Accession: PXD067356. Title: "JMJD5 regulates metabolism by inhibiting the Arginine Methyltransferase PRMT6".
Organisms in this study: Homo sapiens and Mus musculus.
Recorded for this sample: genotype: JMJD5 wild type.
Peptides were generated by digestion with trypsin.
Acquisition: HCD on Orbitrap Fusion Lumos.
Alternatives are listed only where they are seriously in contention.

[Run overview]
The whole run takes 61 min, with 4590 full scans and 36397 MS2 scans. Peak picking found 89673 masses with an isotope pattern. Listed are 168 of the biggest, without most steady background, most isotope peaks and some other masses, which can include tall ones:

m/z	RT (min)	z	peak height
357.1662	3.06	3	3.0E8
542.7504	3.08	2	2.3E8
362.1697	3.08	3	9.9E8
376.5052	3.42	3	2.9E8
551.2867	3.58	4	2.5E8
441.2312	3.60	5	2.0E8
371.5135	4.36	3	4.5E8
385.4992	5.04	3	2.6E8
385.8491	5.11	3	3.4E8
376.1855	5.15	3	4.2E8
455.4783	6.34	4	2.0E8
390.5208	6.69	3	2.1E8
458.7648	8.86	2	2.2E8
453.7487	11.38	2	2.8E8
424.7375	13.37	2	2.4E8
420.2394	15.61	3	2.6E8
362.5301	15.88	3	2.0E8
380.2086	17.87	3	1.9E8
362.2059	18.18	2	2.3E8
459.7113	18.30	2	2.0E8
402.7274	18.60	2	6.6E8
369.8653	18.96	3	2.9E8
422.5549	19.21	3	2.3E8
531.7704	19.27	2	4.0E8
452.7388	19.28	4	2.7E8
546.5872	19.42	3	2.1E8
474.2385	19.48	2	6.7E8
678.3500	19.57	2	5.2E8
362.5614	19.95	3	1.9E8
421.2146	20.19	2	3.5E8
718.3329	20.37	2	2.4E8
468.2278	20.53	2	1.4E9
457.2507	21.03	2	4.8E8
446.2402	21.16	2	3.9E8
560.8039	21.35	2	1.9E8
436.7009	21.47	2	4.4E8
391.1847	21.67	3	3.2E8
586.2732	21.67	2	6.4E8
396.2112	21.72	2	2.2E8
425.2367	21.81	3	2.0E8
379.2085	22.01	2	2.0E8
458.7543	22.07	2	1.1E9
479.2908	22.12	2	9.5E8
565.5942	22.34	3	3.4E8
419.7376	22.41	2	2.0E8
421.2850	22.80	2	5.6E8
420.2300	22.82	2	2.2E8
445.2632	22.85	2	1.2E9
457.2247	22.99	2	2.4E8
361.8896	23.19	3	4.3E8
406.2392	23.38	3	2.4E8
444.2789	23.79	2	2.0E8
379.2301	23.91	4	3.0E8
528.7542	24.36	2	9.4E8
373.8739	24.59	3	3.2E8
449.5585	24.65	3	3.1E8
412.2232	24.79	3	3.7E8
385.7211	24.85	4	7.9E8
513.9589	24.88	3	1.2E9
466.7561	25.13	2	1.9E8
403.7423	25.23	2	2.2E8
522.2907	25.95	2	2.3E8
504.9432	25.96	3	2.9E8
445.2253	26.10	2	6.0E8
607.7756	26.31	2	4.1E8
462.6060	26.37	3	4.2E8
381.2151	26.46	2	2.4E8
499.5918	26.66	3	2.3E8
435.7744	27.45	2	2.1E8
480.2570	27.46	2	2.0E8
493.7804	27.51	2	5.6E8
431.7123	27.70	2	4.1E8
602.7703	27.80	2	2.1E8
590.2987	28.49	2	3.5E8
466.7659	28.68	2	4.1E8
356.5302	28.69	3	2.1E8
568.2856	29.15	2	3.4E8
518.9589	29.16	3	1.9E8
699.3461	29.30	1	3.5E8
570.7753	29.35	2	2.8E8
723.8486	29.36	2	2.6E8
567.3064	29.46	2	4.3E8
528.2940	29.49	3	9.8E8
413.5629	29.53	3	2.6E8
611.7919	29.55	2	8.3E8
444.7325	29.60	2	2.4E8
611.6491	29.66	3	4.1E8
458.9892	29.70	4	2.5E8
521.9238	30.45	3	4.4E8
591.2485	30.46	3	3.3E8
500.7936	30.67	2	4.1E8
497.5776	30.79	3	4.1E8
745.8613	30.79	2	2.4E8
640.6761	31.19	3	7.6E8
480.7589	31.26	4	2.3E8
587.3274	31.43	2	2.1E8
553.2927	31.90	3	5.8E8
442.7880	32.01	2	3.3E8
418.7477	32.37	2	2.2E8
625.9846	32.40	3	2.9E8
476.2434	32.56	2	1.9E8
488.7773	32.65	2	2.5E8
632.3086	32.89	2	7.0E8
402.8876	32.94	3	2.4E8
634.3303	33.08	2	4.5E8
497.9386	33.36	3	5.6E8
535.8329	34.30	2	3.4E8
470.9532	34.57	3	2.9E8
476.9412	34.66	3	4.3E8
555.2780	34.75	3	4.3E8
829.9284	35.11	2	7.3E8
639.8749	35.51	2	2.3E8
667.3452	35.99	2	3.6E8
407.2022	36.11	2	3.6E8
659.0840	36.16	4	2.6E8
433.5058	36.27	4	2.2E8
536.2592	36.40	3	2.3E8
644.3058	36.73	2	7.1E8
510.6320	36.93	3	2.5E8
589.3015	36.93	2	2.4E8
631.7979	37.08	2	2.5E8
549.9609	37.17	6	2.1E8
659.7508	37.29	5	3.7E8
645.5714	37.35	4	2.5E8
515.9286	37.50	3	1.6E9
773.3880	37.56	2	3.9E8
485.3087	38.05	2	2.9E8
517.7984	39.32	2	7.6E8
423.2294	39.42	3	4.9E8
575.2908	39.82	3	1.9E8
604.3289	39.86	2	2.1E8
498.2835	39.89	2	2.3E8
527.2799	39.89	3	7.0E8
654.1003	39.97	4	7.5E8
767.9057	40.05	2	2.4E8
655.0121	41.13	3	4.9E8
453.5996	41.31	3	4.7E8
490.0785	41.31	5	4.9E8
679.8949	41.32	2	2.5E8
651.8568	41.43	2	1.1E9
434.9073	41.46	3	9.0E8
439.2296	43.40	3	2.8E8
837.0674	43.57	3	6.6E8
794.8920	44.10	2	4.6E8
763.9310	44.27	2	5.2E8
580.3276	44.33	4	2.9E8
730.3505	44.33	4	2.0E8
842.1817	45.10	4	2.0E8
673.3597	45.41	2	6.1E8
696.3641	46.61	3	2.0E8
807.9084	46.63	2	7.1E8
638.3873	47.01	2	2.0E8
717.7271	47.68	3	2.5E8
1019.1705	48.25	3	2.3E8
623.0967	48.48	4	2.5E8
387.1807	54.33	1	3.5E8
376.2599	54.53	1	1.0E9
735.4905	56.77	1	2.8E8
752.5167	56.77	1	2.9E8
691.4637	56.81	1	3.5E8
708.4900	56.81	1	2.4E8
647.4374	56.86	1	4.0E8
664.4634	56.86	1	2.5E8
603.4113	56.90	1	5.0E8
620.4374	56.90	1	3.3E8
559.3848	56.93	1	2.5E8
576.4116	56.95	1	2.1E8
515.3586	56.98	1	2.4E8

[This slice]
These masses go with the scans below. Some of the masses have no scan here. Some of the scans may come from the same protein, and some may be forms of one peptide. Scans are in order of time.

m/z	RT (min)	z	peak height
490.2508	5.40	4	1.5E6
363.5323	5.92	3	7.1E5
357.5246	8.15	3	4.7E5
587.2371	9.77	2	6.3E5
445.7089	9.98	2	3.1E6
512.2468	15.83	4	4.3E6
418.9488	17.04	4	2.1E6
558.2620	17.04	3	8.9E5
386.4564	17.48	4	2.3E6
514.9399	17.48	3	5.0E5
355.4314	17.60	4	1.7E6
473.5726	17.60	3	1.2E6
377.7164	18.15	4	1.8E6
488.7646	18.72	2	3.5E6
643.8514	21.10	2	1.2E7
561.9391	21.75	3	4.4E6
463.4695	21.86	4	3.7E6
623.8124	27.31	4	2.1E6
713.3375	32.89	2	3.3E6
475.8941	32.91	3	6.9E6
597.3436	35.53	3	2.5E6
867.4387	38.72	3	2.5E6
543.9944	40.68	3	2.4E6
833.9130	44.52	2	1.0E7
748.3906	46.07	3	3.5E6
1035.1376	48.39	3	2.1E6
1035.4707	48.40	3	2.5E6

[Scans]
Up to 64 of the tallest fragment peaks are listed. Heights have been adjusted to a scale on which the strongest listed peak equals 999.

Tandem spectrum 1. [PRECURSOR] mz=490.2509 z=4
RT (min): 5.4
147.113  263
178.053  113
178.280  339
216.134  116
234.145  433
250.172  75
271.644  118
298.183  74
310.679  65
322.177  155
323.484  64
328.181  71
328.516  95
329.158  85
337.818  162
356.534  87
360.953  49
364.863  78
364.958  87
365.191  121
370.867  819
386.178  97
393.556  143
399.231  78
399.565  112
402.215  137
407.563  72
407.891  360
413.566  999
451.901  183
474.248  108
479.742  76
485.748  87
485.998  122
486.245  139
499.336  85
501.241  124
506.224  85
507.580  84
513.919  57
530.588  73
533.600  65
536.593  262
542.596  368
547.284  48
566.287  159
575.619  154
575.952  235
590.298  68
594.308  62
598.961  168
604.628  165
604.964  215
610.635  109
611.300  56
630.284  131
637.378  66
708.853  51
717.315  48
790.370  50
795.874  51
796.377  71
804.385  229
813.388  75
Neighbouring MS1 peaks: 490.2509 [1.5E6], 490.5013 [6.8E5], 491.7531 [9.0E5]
Proposed peptides:
- NRDRPTREHTTSSSVSK, fairly confident
Source protein: Spliceosome-associated protein CWC15 homolog (CWC15, Q9P013)
Assignments: 234.15 y2 | 542.60 b14^3+ | 147.11 y1 | 575.95 b15^3+ iso1 | 804.39 b14-18^2+ | 604.96 b16^3+ iso1 | 604.63 b16^3+ | 575.62 b15^3+ | 486.25 precursor-17^4+ iso1 | 486.00 precursor-17^4+ | 271.64 b4^2+ | 216.13 y2-18 | 386.18 b3 | 485.75 precursor-18^4+ | 813.39 b14^2+ | 594.31 y6 | 708.85 y13^2+

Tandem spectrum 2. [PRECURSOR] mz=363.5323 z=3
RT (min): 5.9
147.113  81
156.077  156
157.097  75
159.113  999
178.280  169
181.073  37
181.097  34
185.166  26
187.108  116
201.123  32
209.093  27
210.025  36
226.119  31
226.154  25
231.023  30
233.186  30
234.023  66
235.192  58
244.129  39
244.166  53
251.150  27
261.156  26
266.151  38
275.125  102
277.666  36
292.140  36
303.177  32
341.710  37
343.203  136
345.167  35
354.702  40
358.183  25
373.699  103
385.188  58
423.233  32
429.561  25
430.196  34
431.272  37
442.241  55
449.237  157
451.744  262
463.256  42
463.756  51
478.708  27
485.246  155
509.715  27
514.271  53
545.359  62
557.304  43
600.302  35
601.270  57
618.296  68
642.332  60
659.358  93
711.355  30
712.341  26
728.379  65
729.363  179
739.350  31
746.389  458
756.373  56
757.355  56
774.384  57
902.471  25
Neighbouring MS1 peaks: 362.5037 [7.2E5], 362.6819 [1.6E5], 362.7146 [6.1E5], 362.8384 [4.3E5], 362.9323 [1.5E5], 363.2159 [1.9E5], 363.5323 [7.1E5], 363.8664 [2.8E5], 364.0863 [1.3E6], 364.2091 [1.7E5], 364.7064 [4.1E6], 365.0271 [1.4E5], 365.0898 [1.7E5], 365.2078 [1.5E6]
Proposed peptides:
- SVGVSNRQNK, confident
Source protein: GRB10-interacting GYF protein 2 (GIGYF2, Q6Y7W6)
Assignments: 159.11 a2 | 746.39 y6 | 451.74 y8^2+ | 729.36 y6-17 | 187.11 b2 | 373.70 y6^2+ | 659.36 y5 | 147.11 y1 | 157.10 int. VG | 728.38 y6-18 | 642.33 y5-17 | 244.13 b3 | 423.23 y7^2+ | 226.12 b3-18 | 261.16 y2 | 902.47 y8 | 358.18 int. SNR

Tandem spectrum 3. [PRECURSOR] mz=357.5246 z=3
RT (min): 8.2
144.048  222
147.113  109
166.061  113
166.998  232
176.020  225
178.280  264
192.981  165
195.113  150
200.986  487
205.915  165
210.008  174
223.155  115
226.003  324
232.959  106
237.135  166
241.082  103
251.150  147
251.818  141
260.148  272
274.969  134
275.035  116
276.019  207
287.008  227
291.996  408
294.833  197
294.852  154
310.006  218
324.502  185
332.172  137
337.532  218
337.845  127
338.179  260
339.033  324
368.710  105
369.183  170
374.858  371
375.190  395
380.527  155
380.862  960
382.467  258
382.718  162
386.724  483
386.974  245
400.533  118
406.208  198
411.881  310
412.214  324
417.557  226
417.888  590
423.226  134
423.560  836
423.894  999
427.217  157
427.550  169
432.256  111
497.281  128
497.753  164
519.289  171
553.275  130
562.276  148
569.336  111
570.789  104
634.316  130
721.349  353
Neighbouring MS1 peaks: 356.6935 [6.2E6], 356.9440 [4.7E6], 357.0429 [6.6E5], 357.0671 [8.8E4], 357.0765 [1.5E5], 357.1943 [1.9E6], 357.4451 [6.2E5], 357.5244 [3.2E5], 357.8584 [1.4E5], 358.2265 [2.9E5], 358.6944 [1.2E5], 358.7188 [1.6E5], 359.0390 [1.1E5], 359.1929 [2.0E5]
Proposed peptides:
- VHLSDSERK, fairly confident
Source protein: Syndecan-2 (SDC2, P34741)
Assignments: 721.35 y6 | 260.15 y4^2+ | 324.50 y8^3+ | 519.29 y4 | 237.14 b2 | 634.32 y5 | 432.26 y3 | 147.11 y1

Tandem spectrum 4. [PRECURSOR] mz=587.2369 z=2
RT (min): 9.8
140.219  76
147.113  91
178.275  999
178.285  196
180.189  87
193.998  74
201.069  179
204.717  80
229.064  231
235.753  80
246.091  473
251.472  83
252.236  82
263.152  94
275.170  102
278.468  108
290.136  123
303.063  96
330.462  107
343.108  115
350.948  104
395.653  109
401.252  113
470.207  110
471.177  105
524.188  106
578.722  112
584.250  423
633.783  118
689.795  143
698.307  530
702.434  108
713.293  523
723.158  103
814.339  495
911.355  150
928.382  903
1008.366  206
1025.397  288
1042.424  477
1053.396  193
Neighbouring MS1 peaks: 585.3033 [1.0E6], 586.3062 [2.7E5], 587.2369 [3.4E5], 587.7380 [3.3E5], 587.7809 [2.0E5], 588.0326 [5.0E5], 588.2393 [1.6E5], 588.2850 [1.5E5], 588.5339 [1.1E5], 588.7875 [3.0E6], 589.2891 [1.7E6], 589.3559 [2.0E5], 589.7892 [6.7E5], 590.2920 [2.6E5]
Proposed peptides:
- MNNTENC(+57.02)YK, confident
Source protein: Gamma-tubulin complex component 3 (TUBGCP3, Q96CW5)
Assignments: 928.38 y7 | 713.29 y5 | 814.34 y6 | 1042.42 y8 | 246.09 b2 | 584.25 y4 | 1025.40 y8-17 | 229.06 b2-17 | 911.36 y7-17 | 343.11 b3-17 | 578.72 precursor-17^2+ | 470.21 y3 | 147.11 y1

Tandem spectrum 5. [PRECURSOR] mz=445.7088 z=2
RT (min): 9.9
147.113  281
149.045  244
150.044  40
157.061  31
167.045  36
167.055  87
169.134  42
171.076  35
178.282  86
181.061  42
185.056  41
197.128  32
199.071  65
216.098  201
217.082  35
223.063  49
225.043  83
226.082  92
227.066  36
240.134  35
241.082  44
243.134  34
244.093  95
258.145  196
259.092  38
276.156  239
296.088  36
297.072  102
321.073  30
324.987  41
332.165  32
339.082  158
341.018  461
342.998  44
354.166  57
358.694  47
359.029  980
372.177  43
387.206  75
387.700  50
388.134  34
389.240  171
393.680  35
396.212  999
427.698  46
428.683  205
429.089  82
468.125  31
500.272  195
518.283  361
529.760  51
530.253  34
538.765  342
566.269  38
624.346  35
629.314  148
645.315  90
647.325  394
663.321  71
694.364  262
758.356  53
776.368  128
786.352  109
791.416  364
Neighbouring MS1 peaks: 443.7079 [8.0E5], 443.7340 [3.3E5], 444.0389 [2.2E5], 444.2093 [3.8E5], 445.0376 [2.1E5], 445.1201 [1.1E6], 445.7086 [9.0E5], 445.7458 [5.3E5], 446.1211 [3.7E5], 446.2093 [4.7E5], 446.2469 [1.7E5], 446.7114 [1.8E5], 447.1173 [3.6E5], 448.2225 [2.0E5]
Proposed peptides:
- NEEELEK, confident
Source protein: Striatin-interacting protein 2 (STRIP2, Q9ULQ0) (or a close relative)
Assignments: 647.33 y5 | 518.28 y4 | 147.11 y1 | 276.16 y2 | 216.10 a2 | 258.15 y2-18 | 500.27 y4-18 | 389.24 y3 | 629.31 y5-18 | 776.37 y6 | 244.09 b2 | 226.08 b2-18 | 354.17 int. EEL-18 | 758.36 y6-18 | 372.18 int. EEL | 227.07 b2-17 | 388.13 int. EEE

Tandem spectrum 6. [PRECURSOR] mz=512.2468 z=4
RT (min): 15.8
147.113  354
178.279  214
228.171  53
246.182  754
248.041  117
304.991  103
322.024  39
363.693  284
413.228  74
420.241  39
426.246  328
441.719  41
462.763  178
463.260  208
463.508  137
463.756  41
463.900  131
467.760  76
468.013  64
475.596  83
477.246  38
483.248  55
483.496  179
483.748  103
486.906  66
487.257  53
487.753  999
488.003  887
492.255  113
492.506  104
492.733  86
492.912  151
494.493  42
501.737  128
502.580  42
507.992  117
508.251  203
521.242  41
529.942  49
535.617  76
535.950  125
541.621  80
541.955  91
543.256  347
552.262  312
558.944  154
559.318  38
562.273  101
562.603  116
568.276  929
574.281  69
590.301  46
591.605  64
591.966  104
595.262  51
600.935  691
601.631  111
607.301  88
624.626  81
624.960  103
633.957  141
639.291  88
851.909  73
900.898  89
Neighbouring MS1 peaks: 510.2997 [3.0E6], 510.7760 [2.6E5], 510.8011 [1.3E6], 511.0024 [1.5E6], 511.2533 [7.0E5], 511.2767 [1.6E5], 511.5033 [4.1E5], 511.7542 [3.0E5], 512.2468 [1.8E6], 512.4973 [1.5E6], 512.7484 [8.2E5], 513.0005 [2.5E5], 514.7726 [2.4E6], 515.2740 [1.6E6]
Proposed peptides: not identified

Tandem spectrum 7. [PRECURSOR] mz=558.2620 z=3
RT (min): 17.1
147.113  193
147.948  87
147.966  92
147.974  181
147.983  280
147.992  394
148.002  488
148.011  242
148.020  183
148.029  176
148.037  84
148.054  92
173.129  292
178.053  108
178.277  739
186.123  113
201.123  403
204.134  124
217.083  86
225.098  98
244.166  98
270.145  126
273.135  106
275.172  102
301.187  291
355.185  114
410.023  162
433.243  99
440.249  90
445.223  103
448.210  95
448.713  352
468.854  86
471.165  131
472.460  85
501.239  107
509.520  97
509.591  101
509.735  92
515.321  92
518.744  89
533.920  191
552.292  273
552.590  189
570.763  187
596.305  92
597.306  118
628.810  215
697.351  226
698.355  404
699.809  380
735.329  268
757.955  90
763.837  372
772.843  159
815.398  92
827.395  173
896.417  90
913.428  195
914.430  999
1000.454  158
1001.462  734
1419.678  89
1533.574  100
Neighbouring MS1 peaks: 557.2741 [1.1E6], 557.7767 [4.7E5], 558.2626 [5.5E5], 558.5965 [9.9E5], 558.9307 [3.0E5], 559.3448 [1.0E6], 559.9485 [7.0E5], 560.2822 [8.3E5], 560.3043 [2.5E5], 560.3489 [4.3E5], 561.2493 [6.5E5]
Proposed peptides:
- SHMDRERLDEEAGK, fairly confident
Source protein: Protein lin-37 homolog (LIN37, Q96GY3)
Assignments: 699.81 b11^2+ | 763.84 b13^2+ | 735.33 b12^2+ | 147.11 y1 | 552.59 precursor-17^3+ | 570.76 b9^2+ | 471.17 b4 | 204.13 y2 | 186.12 y2-18 | 275.17 y3 | 225.10 b2
Likely co-fragmented peptide: LSSETYSQAK (2+, m/z 557.27): 201.12 b2 | 433.24 y4 | 596.31 y5 | 697.35 y6 | 913.43 y8 | 1000.45 y9

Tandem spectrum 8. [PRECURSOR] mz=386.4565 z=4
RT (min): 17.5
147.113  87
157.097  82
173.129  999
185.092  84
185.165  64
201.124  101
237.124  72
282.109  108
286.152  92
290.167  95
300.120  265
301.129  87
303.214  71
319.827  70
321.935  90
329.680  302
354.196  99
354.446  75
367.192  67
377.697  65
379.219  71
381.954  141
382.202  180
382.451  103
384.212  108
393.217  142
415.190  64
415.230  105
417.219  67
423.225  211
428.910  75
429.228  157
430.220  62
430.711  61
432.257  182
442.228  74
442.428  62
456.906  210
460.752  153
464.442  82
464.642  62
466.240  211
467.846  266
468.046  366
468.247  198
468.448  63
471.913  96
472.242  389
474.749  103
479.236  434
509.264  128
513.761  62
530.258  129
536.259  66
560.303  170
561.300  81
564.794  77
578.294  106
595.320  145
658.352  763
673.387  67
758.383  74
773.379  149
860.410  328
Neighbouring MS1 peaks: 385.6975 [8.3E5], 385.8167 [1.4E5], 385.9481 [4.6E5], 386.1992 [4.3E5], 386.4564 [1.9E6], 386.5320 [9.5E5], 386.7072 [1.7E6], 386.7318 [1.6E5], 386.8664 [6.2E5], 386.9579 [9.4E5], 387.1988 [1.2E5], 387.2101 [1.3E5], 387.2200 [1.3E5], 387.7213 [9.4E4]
Proposed peptides:
- EERRITYYREK, confident
Source protein: Eukaryotic translation initiation factor 3 subunit A (EIF3A, Q14152)
Assignments: 466.24 b10^3+ | 423.23 b9^3+ | 432.26 y3 | 382.20 precursor-17^4+ | 595.32 y4 | 393.22 b6^2+ | 381.95 precursor-18^4+ | 384.21 b6-18^2+ | 578.29 y4-17 | 415.23 y3-17 | 382.45 precursor-17^4+ iso1 | 474.75 b7^2+ | 354.20 y10^4+ | 286.15 b4^2+ | 321.94 y9^4+ | 147.11 y1 | 354.45 y10^4+ iso1 | 428.91 y9^3+ | 758.38 y5 | 415.19 b3 | 430.22 y6^2+
Likely co-fragmented peptide: SIPSDPEERK (3+, m/z 386.53): 201.12 b2 | 303.21 y2 | 561.30 y4 | 658.35 y5 | 773.38 y6 | 860.41 y7

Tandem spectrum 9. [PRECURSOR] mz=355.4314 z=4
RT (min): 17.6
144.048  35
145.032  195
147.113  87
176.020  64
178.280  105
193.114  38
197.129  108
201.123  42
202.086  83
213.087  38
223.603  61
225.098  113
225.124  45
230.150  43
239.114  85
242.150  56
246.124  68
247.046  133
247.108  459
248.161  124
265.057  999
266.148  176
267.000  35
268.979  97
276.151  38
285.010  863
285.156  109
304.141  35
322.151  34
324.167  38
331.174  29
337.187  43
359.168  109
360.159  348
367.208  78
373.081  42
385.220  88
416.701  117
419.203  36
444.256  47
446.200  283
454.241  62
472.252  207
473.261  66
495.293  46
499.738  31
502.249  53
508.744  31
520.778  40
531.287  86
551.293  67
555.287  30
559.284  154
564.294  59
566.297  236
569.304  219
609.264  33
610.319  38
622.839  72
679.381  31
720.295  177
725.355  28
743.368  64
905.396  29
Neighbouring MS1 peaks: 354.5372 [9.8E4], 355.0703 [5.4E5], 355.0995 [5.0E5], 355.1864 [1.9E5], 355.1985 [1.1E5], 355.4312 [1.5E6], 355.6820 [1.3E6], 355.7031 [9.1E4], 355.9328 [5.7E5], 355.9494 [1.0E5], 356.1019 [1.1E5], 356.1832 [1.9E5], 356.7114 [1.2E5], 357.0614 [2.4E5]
Proposed peptides:
- QYSSRDLPSHTK, confident
Source protein: Spliceosome-associated protein CWC15 homolog (CWC15, Q9P013)
Assignments: 360.16 b6-18^2+ | 446.20 int. SSRD | 569.30 y5 | 472.25 y4 | 720.30 b6-17 | 248.16 y2 | 416.70 b7-18^2+ | 359.17 int. SRD | 285.16 y5^2+ | 385.22 y3 | 147.11 y1 | 367.21 y3-18 | 551.29 y5-18 | 454.24 y4-18 | 564.29 y10^2+ | 230.15 y2-18 | 520.78 y9^2+ | 193.11 y3^2+ | 276.15 y5-18^2+ | 304.14 int. PSH-18 | 322.15 int. PSH | 508.74 b9-18^2+ | 555.29 y10-18^2+ | 331.17 int. SSR

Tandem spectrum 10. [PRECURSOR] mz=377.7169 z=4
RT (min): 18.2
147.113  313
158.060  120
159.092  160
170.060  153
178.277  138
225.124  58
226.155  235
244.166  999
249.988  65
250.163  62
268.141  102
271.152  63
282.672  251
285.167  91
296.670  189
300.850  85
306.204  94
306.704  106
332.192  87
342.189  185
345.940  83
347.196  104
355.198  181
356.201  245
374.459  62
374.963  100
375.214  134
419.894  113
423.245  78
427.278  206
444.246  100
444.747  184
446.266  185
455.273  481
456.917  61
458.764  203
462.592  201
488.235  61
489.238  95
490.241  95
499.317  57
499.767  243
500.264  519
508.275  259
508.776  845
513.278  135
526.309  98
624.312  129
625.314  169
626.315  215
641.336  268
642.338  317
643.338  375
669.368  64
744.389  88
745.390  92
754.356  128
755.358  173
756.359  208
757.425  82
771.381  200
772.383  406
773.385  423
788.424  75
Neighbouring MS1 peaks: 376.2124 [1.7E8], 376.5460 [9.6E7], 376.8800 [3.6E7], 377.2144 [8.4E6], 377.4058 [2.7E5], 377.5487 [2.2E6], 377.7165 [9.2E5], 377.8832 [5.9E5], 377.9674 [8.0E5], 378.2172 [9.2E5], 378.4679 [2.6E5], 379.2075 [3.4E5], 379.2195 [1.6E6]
Proposed peptides:
- NRALHAAERLQTK, fairly confident
Source protein: Multiple PDZ domain protein (MPDZ, O75970)
Assignments: 455.27 b4 | 147.11 y1 | 427.28 a4 | 458.76 y8^2+ | 296.67 b5^2+ | 342.19 b3 | 332.19 b6^2+ | 757.43 y6-17 | 423.25 y7^2+ | 271.15 b2

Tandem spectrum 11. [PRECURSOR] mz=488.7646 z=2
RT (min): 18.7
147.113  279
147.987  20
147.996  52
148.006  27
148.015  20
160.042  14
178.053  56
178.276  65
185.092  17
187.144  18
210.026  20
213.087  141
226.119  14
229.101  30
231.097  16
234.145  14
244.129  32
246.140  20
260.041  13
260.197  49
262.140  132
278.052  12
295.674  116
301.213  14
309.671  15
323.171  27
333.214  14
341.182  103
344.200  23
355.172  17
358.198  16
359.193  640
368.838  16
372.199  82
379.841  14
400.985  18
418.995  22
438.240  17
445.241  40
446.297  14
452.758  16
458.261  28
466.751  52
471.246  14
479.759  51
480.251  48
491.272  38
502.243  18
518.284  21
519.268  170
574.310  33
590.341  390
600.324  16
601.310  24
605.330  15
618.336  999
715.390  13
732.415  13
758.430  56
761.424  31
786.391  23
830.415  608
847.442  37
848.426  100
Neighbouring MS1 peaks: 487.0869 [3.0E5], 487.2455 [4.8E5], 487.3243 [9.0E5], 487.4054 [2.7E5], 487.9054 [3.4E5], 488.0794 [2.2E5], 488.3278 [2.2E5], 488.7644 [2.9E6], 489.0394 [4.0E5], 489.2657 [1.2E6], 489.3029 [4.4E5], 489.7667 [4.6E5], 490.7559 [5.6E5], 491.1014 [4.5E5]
Proposed peptides:
- TNRFVPDK, confident
Source protein: SNW domain-containing protein 1 (SNW1, Q13573)
Assignments: 618.34 b5 | 359.19 y3 | 830.42 b7 | 590.34 a5 | 147.11 y1 | 519.27 b4 | 213.09 int. PD | 262.14 y2 | 341.18 y3-18 | 372.20 b3 | 479.76 precursor-18^2+ | 480.25 precursor-17^2+ | 491.27 a4 | 244.13 y2-18 | 761.42 y6 | 458.26 y4 | 601.31 b5-17 | 344.20 a3 | 502.24 b4-17 | 355.17 b3-17 | 185.09 int. PD-28 | 438.24 y7^2+ | 600.32 b5-18 | 358.20 b6^2+ | 309.67 b5^2+ | 605.33 y5 | 715.39 b6

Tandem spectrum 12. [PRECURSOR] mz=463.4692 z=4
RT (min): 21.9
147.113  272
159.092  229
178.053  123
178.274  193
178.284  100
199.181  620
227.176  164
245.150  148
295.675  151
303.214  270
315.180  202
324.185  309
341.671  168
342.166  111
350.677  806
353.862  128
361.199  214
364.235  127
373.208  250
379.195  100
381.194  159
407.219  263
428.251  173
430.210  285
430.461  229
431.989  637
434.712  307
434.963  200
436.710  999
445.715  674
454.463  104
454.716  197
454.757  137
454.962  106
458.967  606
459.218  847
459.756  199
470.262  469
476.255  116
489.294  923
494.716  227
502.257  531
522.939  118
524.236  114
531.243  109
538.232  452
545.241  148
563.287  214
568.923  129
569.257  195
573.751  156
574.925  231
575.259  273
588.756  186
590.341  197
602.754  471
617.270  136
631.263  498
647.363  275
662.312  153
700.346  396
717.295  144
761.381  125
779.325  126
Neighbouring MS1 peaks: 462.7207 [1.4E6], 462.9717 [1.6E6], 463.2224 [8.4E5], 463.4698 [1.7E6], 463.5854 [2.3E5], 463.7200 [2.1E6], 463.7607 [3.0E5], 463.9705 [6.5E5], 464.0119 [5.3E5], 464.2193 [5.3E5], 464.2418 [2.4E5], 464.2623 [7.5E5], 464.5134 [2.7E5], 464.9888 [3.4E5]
Proposed peptides:
- DSRWGDRDSEGTWRK, confident
Source protein: Eukaryotic translation initiation factor 3 subunit A (EIF3A, Q14152)
Assignments: 489.29 y3 | 459.22 precursor-17^4+ | 458.97 precursor-18^4+ | 631.26 b11^2+ | 602.75 b10^2+ | 538.23 b9^2+ | 324.19 y5^2+ | 434.71 y14^4+ | 647.36 y5 | 147.11 y1 | 303.21 y2 | 159.09 immonium W | 494.72 b8^2+ | 315.18 y5-18^2+ | 434.96 y14^4+ iso1 | 590.34 y4 | 569.26 b14^3+ iso1 | 295.68 y4^2+ | 245.15 y3^2+ | 717.30 b6 | 568.92 b14^3+

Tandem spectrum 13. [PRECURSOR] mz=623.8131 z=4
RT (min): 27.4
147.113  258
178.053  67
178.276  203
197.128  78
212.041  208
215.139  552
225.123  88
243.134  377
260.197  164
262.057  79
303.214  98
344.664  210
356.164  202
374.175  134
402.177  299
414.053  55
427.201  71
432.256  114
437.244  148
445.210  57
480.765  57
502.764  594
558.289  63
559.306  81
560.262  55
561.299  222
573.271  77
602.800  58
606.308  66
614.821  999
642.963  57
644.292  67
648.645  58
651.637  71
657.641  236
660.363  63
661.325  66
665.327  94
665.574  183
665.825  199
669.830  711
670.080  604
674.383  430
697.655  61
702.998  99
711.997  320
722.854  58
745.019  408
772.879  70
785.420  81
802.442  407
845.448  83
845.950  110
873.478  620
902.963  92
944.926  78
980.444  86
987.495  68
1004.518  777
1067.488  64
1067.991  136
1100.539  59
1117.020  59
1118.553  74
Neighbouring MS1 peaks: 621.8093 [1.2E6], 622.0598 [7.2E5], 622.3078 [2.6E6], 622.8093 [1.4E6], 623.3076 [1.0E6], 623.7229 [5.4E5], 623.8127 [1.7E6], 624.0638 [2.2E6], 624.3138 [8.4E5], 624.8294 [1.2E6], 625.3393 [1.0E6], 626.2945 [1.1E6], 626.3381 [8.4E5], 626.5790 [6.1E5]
Proposed peptides:
- RREMDDGLAEGGPQRSNTYVIK, fairly confident
Source protein: Protein lin-37 homolog (LIN37, Q96GY3)
Assignments: 745.02 b20^3+ | 712.00 b19^3+ | 402.18 b6^2+ | 147.11 y1 | 657.64 b18^3+ | 344.66 b5^2+ | 260.20 y2 | 1067.99 b19^2+ iso1 | 845.95 y16^2+ iso1 | 902.96 y17^2+ | 845.45 y16^2+ | 644.29 b12^2+ | 1067.49 b19^2+ | 660.36 y12^2+ | 1117.02 b20^2+

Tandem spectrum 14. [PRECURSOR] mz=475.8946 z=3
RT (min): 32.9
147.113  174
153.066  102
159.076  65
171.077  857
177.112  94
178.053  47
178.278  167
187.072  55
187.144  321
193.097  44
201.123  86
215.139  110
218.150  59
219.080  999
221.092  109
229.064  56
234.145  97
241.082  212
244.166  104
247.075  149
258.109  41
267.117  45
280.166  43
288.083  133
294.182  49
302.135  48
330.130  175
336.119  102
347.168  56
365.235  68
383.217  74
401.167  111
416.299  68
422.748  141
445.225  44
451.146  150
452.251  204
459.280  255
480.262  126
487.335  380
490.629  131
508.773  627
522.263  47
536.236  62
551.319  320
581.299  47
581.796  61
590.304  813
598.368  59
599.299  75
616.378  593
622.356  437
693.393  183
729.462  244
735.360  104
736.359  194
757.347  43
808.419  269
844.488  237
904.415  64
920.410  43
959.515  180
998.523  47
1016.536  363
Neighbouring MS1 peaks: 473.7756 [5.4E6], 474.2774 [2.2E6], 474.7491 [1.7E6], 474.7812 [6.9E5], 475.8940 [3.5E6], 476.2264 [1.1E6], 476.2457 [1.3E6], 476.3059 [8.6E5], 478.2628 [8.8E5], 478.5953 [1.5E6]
Proposed peptides:
- DMYGDDLEARIK, confident
Source protein: SNW domain-containing protein 1 (SNW1, Q13573)
Assignments: 219.08 a2 | 590.30 y10^2+ | 508.77 y9^2+ | 616.38 y5 | 487.34 y4 | 1016.54 y9 | 729.46 y6 | 844.49 y7 | 959.52 y8 | 147.11 y1 | 451.15 int. YGDD | 247.08 b2 | 422.75 y7^2+ | 288.08 int. GDD | 480.26 y8^2+ | 401.17 int. GDDL | 221.09 int. YG | 336.12 int. YGD | 416.30 y3 | 365.24 y6^2+ | 581.80 y10-17^2+ | 598.37 y5-18 | 229.06 b2-18 | 581.30 y10-18^2+ | 998.52 y9-18 | 193.10 int. YG-28

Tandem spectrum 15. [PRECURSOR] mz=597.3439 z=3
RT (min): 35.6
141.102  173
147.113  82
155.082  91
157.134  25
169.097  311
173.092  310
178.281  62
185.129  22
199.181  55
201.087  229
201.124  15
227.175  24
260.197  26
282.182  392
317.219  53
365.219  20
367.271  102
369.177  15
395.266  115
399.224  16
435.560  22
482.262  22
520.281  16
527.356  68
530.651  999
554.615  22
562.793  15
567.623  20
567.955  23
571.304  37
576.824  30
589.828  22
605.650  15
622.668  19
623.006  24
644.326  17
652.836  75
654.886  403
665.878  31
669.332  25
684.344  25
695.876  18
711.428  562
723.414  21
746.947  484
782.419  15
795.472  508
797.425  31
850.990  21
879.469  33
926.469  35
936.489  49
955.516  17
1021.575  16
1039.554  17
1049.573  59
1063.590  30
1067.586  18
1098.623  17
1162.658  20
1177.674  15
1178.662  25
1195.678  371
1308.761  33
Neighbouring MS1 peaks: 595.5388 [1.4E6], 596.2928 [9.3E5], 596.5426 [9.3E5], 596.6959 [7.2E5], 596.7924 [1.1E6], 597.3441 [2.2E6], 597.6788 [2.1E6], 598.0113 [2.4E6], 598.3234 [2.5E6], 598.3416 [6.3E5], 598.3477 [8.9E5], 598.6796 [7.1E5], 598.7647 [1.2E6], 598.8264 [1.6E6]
Proposed peptides:
- AEPAIIPATRNEPIGLK, confident
Source protein: Katanin p80 WD40 repeat-containing subunit B1 (KATNB1, Q9BVA0)
Assignments: 530.65 y15^3+ | 711.43 y13^2+ | 795.47 y15^2+ | 746.95 y14^2+ | 654.89 y12^2+ | 282.18 int. PAI | 1195.68 y11 | 169.10 int. PA | 173.09 a2 | 201.09 b2 | 141.10 int. PA-28 | 395.27 int. PAII | 147.11 y1 | 527.36 y5 | 199.18 int. II-28 | 317.22 y3 | 1308.76 y12 | 260.20 y2 | 157.13 int. AI-28 | 669.33 int. PATRNE | 1178.66 y11-17 | 227.18 int. II | 185.13 int. AI | 589.83 y11-17^2+ | 482.26 b5 | 850.99 y16-18^2+ | 1098.62 y10 | 1177.67 y11-18 | 369.18 b4

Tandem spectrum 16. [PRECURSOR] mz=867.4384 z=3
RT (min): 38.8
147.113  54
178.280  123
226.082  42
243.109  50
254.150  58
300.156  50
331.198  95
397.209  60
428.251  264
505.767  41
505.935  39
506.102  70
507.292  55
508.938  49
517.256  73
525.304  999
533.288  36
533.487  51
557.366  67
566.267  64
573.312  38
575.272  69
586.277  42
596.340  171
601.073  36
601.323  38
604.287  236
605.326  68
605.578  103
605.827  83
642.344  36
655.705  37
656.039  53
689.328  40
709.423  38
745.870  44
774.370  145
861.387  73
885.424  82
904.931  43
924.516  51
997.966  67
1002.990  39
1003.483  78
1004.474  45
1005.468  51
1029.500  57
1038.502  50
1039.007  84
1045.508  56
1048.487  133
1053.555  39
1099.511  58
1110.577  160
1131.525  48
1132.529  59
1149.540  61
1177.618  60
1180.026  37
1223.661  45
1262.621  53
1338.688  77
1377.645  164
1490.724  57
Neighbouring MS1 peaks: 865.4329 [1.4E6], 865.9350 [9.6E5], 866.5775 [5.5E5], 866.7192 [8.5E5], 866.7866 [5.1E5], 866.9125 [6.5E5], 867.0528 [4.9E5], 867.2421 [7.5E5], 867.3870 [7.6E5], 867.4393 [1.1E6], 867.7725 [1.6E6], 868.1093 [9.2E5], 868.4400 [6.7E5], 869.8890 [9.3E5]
Proposed peptides:
- SMRAASPPSYTLDLGESQLAPPPSK, confident
Source protein: Striatin-interacting protein 2 (STRIP2, Q9ULQ0)
Assignments: 525.30 y5 | 428.25 y4 | 604.29 b6 | 596.34 y6 | 1377.65 b13 | 1110.58 y11 | 1048.49 b10 | 331.20 y3 | 1039.01 b20^2+ iso1 | 885.42 b9 | 1003.48 b19^2+ iso1 | 1338.69 y13 | 517.26 b5 | 575.27 b11^2+ | 566.27 b11-18^2+ | 1149.54 b11 | 1132.53 b11-18 iso1 | 254.15 y5-18^2+ | 1029.50 b20-18^2+ | 1490.72 b14 | 507.29 y5-18 | 147.11 y1 | 1262.62 b12 | 924.52 y9 | 300.16 int. LGE | 1038.50 b20^2+ | 1131.53 b11-18 | 1223.66 y12 | 745.87 b14^2+ | 586.28 b6-18 | 689.33 b13^2+ | 1053.56 y10 | 1002.99 b19^2+ | 709.42 y7

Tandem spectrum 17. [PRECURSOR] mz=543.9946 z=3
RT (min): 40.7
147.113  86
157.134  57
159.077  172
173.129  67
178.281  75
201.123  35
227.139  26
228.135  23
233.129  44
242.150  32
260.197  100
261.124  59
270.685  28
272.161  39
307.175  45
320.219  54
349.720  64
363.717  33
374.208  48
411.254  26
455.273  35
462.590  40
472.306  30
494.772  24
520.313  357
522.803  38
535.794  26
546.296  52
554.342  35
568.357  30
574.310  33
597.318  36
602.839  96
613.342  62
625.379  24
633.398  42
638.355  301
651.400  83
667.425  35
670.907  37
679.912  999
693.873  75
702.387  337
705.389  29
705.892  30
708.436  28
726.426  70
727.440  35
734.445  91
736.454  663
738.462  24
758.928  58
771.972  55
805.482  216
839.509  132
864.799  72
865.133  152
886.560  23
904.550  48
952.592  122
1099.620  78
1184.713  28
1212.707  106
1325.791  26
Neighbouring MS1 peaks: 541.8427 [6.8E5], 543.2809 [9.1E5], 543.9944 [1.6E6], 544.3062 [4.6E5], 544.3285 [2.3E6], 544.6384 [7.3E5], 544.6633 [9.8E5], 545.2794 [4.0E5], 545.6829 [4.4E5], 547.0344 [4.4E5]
Proposed peptides:
- SAIGQRIVATLPYIK, confident
Source protein: DNA-directed RNA polymerase II subunit RPB2 (POLR2B, P30876)
Assignments: 679.91 y12^2+ | 736.45 y13^2+ | 520.31 y4 | 805.48 y7 | 159.08 b2 | 260.20 y2 | 734.45 y6 | 147.11 y1 | 651.40 y11^2+ | 726.43 b7 | 613.34 b6 | 261.12 int. PY | 771.97 y14^2+ | 904.55 y8 | 374.21 int. LPY | 307.18 b6^2+ | 233.13 int. PY-28 | 633.40 y5 | 272.16 b3 | 670.91 y12-18^2+ | 455.27 int. IGQR | 363.72 b7^2+ | 242.15 int. AIG

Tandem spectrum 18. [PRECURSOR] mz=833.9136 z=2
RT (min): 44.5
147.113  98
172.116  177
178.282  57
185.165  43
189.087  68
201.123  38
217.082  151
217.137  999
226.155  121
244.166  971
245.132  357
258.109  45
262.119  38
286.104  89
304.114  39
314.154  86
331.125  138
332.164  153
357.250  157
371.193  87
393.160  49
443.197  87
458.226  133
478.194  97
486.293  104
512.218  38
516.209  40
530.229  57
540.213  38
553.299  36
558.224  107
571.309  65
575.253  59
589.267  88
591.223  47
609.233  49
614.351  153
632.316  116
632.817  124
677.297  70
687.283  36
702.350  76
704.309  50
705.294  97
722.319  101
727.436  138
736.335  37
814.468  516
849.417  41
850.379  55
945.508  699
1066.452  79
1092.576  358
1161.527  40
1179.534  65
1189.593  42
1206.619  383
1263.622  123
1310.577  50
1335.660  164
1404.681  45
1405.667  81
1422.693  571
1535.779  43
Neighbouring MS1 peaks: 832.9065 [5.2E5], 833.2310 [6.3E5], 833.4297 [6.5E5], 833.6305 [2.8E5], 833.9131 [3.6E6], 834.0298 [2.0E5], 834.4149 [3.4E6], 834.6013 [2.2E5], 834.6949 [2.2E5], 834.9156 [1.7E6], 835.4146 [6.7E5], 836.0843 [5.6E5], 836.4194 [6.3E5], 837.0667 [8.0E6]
Proposed peptides:
- MLSENFMSLQEIPK, confident
Source protein: DNA-directed RNA polymerase III subunit RPC3 (POLR3C, Q9BUI4)
Assignments: 217.14 a2 | 244.17 y2 | 945.51 y8 | 1422.69 y12 | 814.47 y7 | 1206.62 y10 | 1092.58 y9 | 245.13 b2 | 1335.66 y11 | 357.25 y3 | 332.16 b3 | 614.35 y5 | 217.08 int. SE | 727.44 y6 | 331.13 int. SEN | 458.23 int. SLQE | 226.16 y2-18 | 558.22 b5-17 | 486.29 y4 | 722.32 b6 | 147.11 y1 | 705.29 b6-17 | 478.19 int. SENF | 371.19 int. LQE | 443.20 b4-18 | 314.15 b3-18 | 189.09 int. SE-28 | 575.25 b5 | 1310.58 b11 | 704.31 b6-18 | 393.16 int. NFM | 258.11 int. QE | 1404.68 y12-18 | 1535.78 y13 | 1189.59 y10-17 | 201.12 int. LS | 262.12 int. NF

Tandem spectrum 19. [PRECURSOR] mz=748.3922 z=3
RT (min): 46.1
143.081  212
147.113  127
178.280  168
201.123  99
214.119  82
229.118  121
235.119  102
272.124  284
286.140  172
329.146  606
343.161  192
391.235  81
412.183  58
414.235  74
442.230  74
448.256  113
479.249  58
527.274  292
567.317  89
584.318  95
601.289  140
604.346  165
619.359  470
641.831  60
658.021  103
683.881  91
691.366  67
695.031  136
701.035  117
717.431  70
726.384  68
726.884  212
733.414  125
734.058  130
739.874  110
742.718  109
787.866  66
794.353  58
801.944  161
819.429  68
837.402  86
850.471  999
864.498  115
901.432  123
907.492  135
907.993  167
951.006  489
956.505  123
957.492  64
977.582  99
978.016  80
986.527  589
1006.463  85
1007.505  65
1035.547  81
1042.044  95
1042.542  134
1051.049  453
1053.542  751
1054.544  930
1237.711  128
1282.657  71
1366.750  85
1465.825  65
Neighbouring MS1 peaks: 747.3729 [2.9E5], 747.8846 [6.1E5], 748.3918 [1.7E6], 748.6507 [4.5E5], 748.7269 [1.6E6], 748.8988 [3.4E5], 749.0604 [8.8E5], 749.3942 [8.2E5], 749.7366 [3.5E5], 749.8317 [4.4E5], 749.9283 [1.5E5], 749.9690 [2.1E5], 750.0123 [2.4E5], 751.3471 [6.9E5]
Proposed peptides:
- (+43.01)-VEASNPHVEPRFLYLGPFK, fairly confident
Source protein: Cadherin-6 (Cdh6, P97326, Mus musculus)
Assignments: 850.47 y14^2+ | 986.53 y17^2+ | 951.01 y16^2+ | 619.36 y10^2+ | 1051.05 y18^2+ | 272.12 b2 | 143.08 b1 | 343.16 b3 | 907.99 y15^2+ iso1 | 801.94 y13^2+ | 907.49 y15^2+ | 1042.54 y18-17^2+ | 1237.71 y10 | 147.11 y1 | 733.41 y12^2+ | 229.12 int. VE | 701.04 y18^3+ | 448.26 y4 | 742.72 precursor-17^3+ | 658.02 y17^3+ | 235.12 int. PH | 201.12 int. VE-28 | 1042.04 y18-18^2+ | 683.88 y11^2+ | 1006.46 b9 | 1366.75 y11 | 391.24 y3 | 978.02 y17-17^2+ | 1465.83 y12 | 412.18 b4-18

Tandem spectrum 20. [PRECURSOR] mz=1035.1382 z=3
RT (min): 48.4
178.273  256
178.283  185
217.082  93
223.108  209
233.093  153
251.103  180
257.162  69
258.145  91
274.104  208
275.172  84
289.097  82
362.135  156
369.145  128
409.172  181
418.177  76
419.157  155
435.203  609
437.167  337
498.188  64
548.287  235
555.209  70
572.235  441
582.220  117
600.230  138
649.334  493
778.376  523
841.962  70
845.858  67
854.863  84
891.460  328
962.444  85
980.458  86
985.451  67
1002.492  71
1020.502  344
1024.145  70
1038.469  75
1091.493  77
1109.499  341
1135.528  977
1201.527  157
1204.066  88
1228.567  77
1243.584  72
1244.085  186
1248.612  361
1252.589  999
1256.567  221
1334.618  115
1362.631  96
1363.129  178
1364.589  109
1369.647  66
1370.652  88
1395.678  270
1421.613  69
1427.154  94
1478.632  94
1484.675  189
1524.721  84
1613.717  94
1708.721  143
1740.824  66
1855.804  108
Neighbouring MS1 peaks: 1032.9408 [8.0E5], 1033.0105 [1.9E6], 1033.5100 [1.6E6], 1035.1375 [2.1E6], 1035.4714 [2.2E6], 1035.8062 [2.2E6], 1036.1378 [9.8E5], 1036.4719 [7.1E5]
Proposed peptides:
- YSEGYPGQRYYGGTEFIDELETLC(+57.02)QK, confident
Source protein: Serine hydroxymethyltransferase, cytosolic (SHMT1, P34896)
Assignments: 1252.59 y21^2+ | 1135.53 y9 | 435.20 y3 | 778.38 y6 | 649.33 y5 | 572.24 a5 | 1248.61 y10 | 1020.50 y8 | 437.17 b4 | 891.46 y7 | 1395.68 y11 | 548.29 y4 | 223.11 a2 | 274.10 int. SEG | 1244.09 y21-17^2+ | 409.17 a4 | 251.10 b2 | 1363.13 y23^2+ iso1 | 1201.53 b10 | 362.14 b3-18 | 419.16 b4-18 | 233.09 b2-18 | 1708.72 b15 | 600.23 b5 | 582.22 b5-18 | 1364.59 b11 | 1855.80 b16 | 1362.63 y23^2+ | 1427.15 y24^2+ | 1478.63 b13 | 217.08 int. SE | 258.15 y2-17 | 1204.07 y20^2+ | 854.86 b15^2+ | 275.17 y2 | 1524.72 y12 | 289.10 int. C(+57.02)Q | 418.18 y3-17 | 1038.47 b9 | 1243.58 y21-18^2+ | 1002.49 y8-18 | 1421.61 b12 | 257.16 y2-18 | 845.86 b15-18^2+

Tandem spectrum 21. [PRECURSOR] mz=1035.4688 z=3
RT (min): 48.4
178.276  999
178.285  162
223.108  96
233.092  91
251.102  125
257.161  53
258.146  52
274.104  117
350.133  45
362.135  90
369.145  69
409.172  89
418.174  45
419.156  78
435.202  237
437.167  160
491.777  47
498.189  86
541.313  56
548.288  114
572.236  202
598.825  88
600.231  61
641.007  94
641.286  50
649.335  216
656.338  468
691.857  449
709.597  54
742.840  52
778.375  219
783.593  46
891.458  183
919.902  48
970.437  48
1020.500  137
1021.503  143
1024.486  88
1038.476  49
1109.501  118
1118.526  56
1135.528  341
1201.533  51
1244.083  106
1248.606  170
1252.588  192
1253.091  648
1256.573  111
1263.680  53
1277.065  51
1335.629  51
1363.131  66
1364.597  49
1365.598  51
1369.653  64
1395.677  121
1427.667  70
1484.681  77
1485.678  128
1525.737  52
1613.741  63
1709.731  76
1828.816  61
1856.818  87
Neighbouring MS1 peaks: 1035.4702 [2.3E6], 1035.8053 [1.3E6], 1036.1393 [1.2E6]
Proposed peptides:
- YSEGYPGQRYYGGTEFIDELETLC(+57.02)QK isolated at M+1, doubtful
- YSEGYPGQ(+0.98)RYYGGTEFIDELETLC(+57.02)QK, doubtful
A deamidated peptide is hard to tell from a heavier isotope of the unmodified one.
Source protein: Serine hydroxymethyltransferase, cytosolic (SHMT1, P34896), if the peptide is right
Assignments, taking the likeliest candidate: 1253.09 y21^2+ iso1 | 1135.53 y9 | 435.20 y3 | 778.38 y6 | 649.34 y5 | 572.24 a5 | 1252.59 y21^2+ | 891.46 y7 | 1248.61 y10 | 437.17 b4 | 1021.50 y8 iso1 | 1020.50 y8 | 251.10 b2 | 1395.68 y11 | 274.10 int. SEG | 548.29 y4 | 1244.08 y21-17^2+ | 223.11 a2 | 233.09 b2-18 | 362.14 b3-18 | 409.17 a4 | 419.16 b4-18 | 600.23 b5 | 257.16 y2-18 | 258.15 y2-17 | 1365.60 b11 iso1 | 1201.53 b10 | 1038.48 b9 | 1364.60 b11 | 350.13 int. EGY | 418.17 y3-17

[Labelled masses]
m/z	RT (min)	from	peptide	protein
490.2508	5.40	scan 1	NRDRPTREHTTSSSVSK	CWC15
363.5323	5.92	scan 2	SVGVSNRQNK	GIGYF2
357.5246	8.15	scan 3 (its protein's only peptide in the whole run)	VHLSDSERK	SDC2 (rests on one peptide)
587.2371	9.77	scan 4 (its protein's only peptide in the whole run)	MNNTENC(+57.02)YK	TUBGCP3 (rests on one peptide)
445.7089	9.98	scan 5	NEEELEK	STRIP2 (or a close relative)
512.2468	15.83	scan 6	no label	-
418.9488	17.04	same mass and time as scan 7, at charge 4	SHMDRERLDEEAGK	LIN37
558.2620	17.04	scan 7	SHMDRERLDEEAGK	LIN37
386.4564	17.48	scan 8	EERRITYYREK	EIF3A
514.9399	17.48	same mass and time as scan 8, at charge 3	EERRITYYREK	EIF3A
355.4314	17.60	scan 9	QYSSRDLPSHTK	CWC15
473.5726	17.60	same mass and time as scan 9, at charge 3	QYSSRDLPSHTK	CWC15
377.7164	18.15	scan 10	NRALHAAERLQTK	MPDZ
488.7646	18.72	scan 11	TNRFVPDK	SNW1
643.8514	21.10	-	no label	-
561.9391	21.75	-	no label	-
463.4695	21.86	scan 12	DSRWGDRDSEGTWRK	EIF3A
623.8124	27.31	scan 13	RREMDDGLAEGGPQRSNTYVIK	LIN37
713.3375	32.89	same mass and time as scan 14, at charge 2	DMYGDDLEARIK	SNW1
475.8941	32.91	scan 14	DMYGDDLEARIK	SNW1
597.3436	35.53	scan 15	AEPAIIPATRNEPIGLK	KATNB1
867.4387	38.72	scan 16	SMRAASPPSYTLDLGESQLAPPPSK	STRIP2
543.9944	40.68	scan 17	SAIGQRIVATLPYIK	POLR2B
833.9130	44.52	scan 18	MLSENFMSLQEIPK	POLR3C
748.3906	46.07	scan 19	(+43.01)-VEASNPHVEPRFLYLGPFK	Cdh6
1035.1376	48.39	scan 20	YSEGYPGQRYYGGTEFIDELETLC(+57.02)QK	SHMT1
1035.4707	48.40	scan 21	YSEGYPGQRYYGGTEFIDELETLC(+57.02)QK isolated at M+1 (only a guess)	SHMT1, if the peptide is right

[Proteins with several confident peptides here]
- Scans 1 and 9: 2 peptides of Spliceosome-associated protein CWC15 homolog (CWC15, Q9P013). These scans cover residues 29-40 and 75-91 of its 229 residues.
- Scans 5 and 16: 2 peptides of Striatin-interacting protein 2 (STRIP2, Q9ULQ0). These scans cover residues 313-337 and 481-487 of its 834 residues. 1 of the peptides could also come from a close relative.
- Scans 7 and 13: 2 peptides of Protein lin-37 homolog (LIN37, Q96GY3). These scans cover residues 33-46 and 77-98 of its 246 residues.
- Scans 8 and 12: 2 peptides of Eukaryotic translation initiation factor 3 subunit A (EIF3A, Q14152). These scans cover residues 800-810 and 887-901 of its 1382 residues.
- Scans 11 and 14: 2 peptides of SNW domain-containing protein 1 (SNW1, Q13573). These scans cover residues 457-476 of its 536 residues.